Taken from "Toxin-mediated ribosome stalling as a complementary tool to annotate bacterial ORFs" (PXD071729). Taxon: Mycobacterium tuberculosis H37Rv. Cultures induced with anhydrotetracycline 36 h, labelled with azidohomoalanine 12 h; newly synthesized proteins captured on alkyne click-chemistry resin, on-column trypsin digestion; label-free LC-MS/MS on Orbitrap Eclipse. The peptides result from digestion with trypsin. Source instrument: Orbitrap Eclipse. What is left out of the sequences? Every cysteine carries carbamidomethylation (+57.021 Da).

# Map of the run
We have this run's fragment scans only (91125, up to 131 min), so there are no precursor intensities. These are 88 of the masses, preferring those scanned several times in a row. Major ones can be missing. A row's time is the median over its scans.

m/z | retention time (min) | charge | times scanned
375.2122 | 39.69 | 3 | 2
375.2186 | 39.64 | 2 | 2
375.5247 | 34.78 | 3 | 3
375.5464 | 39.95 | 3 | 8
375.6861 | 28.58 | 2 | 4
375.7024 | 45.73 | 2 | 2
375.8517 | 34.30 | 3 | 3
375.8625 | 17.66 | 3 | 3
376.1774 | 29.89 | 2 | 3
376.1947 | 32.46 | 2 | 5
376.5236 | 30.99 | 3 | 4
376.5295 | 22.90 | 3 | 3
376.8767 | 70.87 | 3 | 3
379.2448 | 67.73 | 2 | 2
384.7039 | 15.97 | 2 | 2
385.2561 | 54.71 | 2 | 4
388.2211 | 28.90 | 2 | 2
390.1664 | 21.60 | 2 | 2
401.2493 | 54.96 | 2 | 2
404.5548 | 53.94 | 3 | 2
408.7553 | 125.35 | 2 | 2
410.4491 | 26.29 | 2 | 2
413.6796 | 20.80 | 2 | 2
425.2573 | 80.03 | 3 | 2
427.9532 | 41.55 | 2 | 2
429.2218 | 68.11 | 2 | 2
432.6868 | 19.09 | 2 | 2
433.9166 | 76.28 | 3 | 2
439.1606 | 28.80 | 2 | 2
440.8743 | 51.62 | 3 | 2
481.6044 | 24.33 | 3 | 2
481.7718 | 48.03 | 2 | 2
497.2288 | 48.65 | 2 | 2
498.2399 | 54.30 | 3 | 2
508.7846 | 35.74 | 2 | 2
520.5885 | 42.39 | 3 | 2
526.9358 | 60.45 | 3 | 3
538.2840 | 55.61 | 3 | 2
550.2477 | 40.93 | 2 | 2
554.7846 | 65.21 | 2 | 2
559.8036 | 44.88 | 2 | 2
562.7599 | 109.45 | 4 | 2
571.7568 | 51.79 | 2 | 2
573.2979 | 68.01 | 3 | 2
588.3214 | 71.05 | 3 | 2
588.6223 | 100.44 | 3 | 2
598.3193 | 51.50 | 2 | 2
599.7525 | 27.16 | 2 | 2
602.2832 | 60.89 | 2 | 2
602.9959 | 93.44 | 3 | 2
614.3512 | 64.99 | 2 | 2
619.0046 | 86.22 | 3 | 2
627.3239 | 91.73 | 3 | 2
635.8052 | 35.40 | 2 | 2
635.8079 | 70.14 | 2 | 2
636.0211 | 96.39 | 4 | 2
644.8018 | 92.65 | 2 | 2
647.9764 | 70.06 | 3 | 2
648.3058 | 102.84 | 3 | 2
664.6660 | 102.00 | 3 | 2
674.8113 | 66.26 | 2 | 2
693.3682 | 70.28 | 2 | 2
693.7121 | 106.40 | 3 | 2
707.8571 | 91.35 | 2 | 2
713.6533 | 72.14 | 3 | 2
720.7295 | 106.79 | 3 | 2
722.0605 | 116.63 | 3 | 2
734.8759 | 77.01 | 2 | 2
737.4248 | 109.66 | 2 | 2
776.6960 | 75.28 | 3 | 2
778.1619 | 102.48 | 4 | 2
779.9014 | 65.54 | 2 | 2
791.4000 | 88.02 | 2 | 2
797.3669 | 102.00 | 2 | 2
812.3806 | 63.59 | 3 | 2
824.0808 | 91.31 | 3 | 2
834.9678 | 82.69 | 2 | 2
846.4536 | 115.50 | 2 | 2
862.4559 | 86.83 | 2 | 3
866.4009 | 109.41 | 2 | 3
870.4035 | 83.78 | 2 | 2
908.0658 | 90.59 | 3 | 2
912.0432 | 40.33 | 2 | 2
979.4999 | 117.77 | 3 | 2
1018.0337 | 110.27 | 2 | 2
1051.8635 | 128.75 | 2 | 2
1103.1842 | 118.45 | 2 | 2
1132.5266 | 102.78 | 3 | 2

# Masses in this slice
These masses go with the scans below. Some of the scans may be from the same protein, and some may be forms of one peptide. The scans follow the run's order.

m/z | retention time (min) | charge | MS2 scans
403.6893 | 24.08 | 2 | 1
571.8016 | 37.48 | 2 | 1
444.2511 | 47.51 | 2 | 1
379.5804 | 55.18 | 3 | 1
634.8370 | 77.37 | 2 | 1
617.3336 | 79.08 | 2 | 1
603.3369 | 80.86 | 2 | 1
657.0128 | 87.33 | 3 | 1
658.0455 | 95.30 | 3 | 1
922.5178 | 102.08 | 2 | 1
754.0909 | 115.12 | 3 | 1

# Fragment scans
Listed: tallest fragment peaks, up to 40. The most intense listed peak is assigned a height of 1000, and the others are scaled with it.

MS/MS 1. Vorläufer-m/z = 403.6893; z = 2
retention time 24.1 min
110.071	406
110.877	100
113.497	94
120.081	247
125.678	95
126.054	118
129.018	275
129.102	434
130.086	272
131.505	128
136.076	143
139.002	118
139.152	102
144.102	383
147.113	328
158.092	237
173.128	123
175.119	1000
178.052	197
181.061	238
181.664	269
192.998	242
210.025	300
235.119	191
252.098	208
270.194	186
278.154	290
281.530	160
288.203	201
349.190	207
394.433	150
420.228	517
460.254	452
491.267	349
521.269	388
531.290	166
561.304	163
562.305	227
Rank 1: EDAAAAMK
Chance of being right: 0.99
Competing matches: -
Protein: Decaprenylphosphoryl-2-keto-beta-D-erythro-pentose reductase (dprE2, P9WGS9)
Annotation:
129.102 y1-H2O
130.086 y1-NH3
147.113 y1
278.154 y2
349.190 y3
420.228 y4
491.267 y5
562.305 y6

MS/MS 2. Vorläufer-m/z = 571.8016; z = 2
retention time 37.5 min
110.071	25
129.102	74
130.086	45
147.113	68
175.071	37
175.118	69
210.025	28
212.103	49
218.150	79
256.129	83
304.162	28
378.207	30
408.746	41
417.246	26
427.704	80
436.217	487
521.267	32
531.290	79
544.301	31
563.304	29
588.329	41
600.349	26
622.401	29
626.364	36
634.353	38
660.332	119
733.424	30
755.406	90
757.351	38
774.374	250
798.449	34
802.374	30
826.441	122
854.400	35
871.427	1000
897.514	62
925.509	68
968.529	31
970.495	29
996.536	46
Rank 1: RANFVYGSTK
Chance of being right: 0.60
Competing matches: anything else - 0.40
Protein: Decaprenylphosphoryl-2-keto-beta-D-erythro-pentose reductase (dprE2, P9WGS9), if the peptide is right
Annotation:
129.102 y1-H2O
130.086 y1-NH3
147.113 y1
588.329 b5
Looks chimeric with: SSVPNENIER, 2+, precursor 572.78. Ions: b2 175.071, y1 175.118, y2 304.162, y3 417.246, y4 531.290, y5 660.332, y6 774.374, y7 871.427, y8 970.495

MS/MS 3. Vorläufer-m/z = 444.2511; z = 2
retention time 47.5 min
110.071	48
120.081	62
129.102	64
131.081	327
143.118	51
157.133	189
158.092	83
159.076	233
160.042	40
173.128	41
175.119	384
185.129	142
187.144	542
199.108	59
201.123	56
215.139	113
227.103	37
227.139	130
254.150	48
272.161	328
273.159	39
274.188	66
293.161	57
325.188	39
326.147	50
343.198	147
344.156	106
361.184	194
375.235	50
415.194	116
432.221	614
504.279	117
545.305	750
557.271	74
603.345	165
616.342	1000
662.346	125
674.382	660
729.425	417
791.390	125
Rank 1: GTLADIAAR
Chance of being right: 0.70
Competing matches: GTLAIDAAR - 0.20
Two adjacent residues could be the other way round.
Protein: Precorrin-4 C(11)-methyltransferase (cobM, P9WGB1), if the peptide is right
Annotation (top candidate):
131.081 a2
157.133 internal LA-CO
158.092 y1-NH3
159.076 b2
175.119 y1
185.129 internal LA
254.150 b3-H2O
272.161 b3
273.159 y5++
325.188 b4-H2O
343.198 b4
545.305 y5
616.342 y6
729.425 y7
Looks chimeric with: TLAVETVR, 2+, precursor 444.76. Ions: b2 215.139, y2 274.188, y3 375.235, y4 504.279, y5 603.345, y6 674.382

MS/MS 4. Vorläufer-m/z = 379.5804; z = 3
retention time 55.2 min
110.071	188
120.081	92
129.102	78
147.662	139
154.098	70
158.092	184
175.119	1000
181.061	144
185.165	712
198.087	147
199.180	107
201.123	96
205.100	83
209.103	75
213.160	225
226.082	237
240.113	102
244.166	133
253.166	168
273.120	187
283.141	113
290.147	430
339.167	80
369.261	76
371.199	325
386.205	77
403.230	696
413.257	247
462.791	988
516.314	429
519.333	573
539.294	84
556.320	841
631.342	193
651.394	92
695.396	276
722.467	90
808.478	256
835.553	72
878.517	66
Rank 1: VLVIRPGQVR
Chance of being right: 0.99
Competing matches: -
Protein: Decaprenylphosphoryl-2-keto-beta-D-erythro-pentose reductase (dprE2, P9WGS9)
Annotation:
158.092 y1-NH3
175.119 y1
185.165 a2
213.160 b2
283.141 internal PGQ
369.261 internal VIR
413.257 y7++
462.791 y8++
519.333 y9++
539.294 y5-NH3
556.320 y5
695.396 y6-NH3
808.478 y7-NH3

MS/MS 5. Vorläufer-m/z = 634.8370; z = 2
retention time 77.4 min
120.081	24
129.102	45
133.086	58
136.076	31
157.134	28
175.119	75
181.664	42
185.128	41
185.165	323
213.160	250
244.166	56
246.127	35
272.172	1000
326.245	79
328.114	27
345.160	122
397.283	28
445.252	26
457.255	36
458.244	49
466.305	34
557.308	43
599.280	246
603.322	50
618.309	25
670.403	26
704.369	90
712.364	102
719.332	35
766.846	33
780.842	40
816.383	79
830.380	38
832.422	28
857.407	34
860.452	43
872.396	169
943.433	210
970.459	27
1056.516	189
Rank 1: IVLACLPDDPR
Chance of being right: 0.99
Competing matches: -
Protein: Decaprenylphosphoryl-2-keto-beta-D-erythro-pentose reductase (dprE2, P9WGS9)
Annotation:
175.119 y1
185.165 a2
213.160 b2
272.172 y2
326.245 b3
328.114 internal PDD
345.160 internal LAC
397.283 b4
458.244 internal LACL
557.308 b5
599.280 y5
670.403 b6
712.364 y6
872.396 y7
943.433 y8
1056.516 y9
Looks chimeric with: LASENNIDLAGVTGTGVGGR, 3+, precursor 634.33. Ions: b2 185.128, y5 445.252, y7 603.322, y8 704.369, b8 857.407

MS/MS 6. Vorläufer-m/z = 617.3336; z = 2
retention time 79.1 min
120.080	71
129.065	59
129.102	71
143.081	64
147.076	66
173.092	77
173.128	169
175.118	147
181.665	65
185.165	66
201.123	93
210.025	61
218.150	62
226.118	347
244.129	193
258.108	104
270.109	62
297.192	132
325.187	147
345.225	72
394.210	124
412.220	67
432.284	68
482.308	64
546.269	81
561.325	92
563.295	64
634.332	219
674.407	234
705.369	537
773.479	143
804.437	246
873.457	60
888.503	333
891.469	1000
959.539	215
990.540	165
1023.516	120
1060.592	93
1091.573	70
Rank 1: AATVSVAAW(+31.99)GIR
Chance of being right: 0.90
Competing matches: -
Protein: Uncharacterized protein Rv0968 (Rv0968, P9WKL9)
Annotation:
143.081 b2
173.092 internal AT
173.128 internal TV-CO
175.118 y1
201.123 internal TV
226.118 b3-H2O
244.129 b3
325.187 b4-H2O
345.225 y3
394.210 y7-NH3++
412.220 b5-H2O
546.269 y4-NH3
563.295 y4
634.332 y5
705.369 y6
804.437 y7
873.457 y8-H2O
891.469 y8
990.540 y9

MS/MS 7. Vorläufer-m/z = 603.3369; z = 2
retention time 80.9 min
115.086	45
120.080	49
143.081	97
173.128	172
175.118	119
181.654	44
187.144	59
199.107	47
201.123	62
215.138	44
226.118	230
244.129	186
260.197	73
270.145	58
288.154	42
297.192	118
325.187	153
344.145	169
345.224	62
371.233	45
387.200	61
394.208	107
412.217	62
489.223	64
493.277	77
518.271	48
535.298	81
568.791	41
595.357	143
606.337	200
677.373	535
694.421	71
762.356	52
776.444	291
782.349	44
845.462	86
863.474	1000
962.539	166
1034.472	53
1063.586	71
Relative to scan 6, the neutral mass is about 27.99 Da lighter. Shared peaks include scan 6's b2, b3, y1 and y3. Moved by the same mass: scan 6's y4 to 535.298, y5 to 606.337, y6 to 677.373, y7 to 776.444, y8 to 863.474.
Rank 1: AATVSVAAW(+3.99)GIR
Chance of being right: 0.90
Competing matches: -
Protein: Uncharacterized protein Rv0968 (Rv0968, P9WKL9)
Annotation:
115.086 a2
143.081 b2
173.128 internal TV-CO
175.118 y1
201.123 internal TV
226.118 b3-H2O
244.129 b3
270.145 internal TVS-H2O
288.154 internal TVS
325.187 b4-H2O
345.224 y3
412.217 b5-H2O
518.271 y4-NH3
535.298 y4
606.337 y5
677.373 y6
776.444 y7
845.462 y8-H2O
863.474 y8
962.539 y9
1063.586 y10

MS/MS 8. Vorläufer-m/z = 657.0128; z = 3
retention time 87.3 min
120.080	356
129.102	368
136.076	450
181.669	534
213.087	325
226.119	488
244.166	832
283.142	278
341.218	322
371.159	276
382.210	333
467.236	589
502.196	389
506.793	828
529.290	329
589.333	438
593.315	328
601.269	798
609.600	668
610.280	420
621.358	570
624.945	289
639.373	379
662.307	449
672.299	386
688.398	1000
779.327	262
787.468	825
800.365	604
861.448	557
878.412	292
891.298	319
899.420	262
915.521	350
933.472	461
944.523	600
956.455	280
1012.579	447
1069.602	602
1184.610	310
Rank 1: M(+15.99)TVYFIGAGPGAADLITVR picked at isotope +1
Chance of being right: 0.60
Competing matches: anything else - 0.40
Protein: Precorrin-4 C(11)-methyltransferase (cobM, P9WGB1), if the peptide is right
Annotation:
120.080 imm. F
136.076 imm. Y
226.119 internal AGP
283.142 internal GAGP
506.793 y10++
787.468 y7
915.521 y9
956.455 b9
1012.579 y10
1069.602 y11

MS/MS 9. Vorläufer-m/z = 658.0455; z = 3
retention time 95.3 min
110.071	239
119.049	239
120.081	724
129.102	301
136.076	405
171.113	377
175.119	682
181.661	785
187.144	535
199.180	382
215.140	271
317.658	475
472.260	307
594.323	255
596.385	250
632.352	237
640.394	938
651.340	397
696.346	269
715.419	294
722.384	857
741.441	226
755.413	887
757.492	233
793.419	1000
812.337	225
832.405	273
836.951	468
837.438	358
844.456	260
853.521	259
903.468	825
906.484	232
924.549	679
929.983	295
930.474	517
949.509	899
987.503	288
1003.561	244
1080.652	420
Rank 1: KAVPTVVTGAVGVAAYEALR
Chance of being right: 0.90
Competing matches: -
Protein: Uncharacterized protein Rv0968 (Rv0968, P9WKL9)
Annotation:
136.076 imm. Y
175.119 y1
651.340 y5
722.384 y6
793.419 y7
853.521 b9
924.549 b10
949.509 y9
1080.652 b12

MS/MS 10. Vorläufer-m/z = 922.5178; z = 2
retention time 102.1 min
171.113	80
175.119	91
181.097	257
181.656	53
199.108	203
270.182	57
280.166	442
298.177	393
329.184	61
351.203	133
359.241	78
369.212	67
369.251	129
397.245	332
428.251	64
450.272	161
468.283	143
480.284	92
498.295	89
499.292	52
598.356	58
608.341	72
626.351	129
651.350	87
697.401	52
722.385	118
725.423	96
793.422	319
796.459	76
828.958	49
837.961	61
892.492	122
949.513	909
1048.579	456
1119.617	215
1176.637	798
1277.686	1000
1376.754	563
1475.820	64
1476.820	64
Compared with scan 9, this peptide measures about 128.09 Da lighter. The peaks in common include scan 9's y1, y5, y6, y7 and y9. Shifted by that mass: that scan's b9 to 725.423 (b8 here), b10 to 796.459 (b9 here).
Rank 1: AVPTVVTGAVGVAAYEALR
Chance of being right: 0.99
Competing matches: -
Protein: Uncharacterized protein Rv0968 (Rv0968, P9WKL9)
Annotation:
171.113 b2
175.119 y1
181.097 internal PT-H2O
199.108 internal PT
280.166 internal VPT-H2O
298.177 internal VPT
329.184 internal VTGA
351.203 b4-H2O
359.241 y3
369.212 b4
397.245 internal VPTV
450.272 b5-H2O
468.283 b5
498.295 internal PTVVT
651.350 y5
722.385 y6
725.423 b8
793.422 y7
796.459 b9
828.958 y17-NH3++
892.492 y8
949.513 y9
1048.579 y10
1119.617 y11
1176.637 y12
1277.686 y13
1376.754 y14
1475.820 y15
1476.820 y15 iso1

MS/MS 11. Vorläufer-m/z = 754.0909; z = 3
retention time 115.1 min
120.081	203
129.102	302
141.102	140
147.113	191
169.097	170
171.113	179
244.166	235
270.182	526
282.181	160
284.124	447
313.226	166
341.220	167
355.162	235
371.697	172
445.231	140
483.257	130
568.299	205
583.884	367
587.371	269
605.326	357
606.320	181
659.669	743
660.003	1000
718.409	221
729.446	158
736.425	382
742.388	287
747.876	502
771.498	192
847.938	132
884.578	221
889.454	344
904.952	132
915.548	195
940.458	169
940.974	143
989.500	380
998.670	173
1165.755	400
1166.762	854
Rank 1: AVQIAEINYTAAVSVGVLLAEK picked at isotope +1
Chance of being right: 0.40
Competing matches: anything else - 0.60
Protein: Decaprenylphosphoryl-2-keto-beta-D-erythro-pentose reductase (dprE2, P9WGS9), if the peptide is right
Annotation:
129.102 y1-H2O
147.113 y1
171.113 b2
729.446 y7
915.548 y9

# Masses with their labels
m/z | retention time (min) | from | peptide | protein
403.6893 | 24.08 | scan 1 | EDAAAAMK | dprE2
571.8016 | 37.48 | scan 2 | RANFVYGSTK (uncertain) | dprE2, if the peptide is right
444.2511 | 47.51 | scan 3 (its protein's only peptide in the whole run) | GTLADIAAR (uncertain) | cobM, if the peptide is right (rests on one peptide)
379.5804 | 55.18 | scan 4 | VLVIRPGQVR | dprE2
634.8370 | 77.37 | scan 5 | IVLACLPDDPR | dprE2
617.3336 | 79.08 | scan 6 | AATVSVAAW(+31.99)GIR | Rv0968
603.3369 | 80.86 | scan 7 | AATVSVAAW(+3.99)GIR | Rv0968
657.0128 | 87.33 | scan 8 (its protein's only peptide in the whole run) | M(+15.99)TVYFIGAGPGAADLITVR picked at isotope +1 (uncertain) | cobM, if the peptide is right (rests on one peptide)
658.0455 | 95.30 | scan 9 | KAVPTVVTGAVGVAAYEALR | Rv0968
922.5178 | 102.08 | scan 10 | AVPTVVTGAVGVAAYEALR | Rv0968
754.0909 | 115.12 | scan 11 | AVQIAEINYTAAVSVGVLLAEK picked at isotope +1 (only a guess) | dprE2, if the peptide is right

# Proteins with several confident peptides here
- Scans 1, 4 and 5: 3 peptides of Decaprenylphosphoryl-2-keto-beta-D-erythro-pentose reductase (dprE2, P9WGS9). These scans cover residues 37-47, 49-56 and 185-194 of its 254 residues. Scans 2 and 11 may belong here too.
- Scans 6, 7, 9 and 10: 3 peptides of Uncharacterized protein Rv0968 (Rv0968, P9WKL9). These scans cover residues 9-28 and 38-49 of its 98 residues.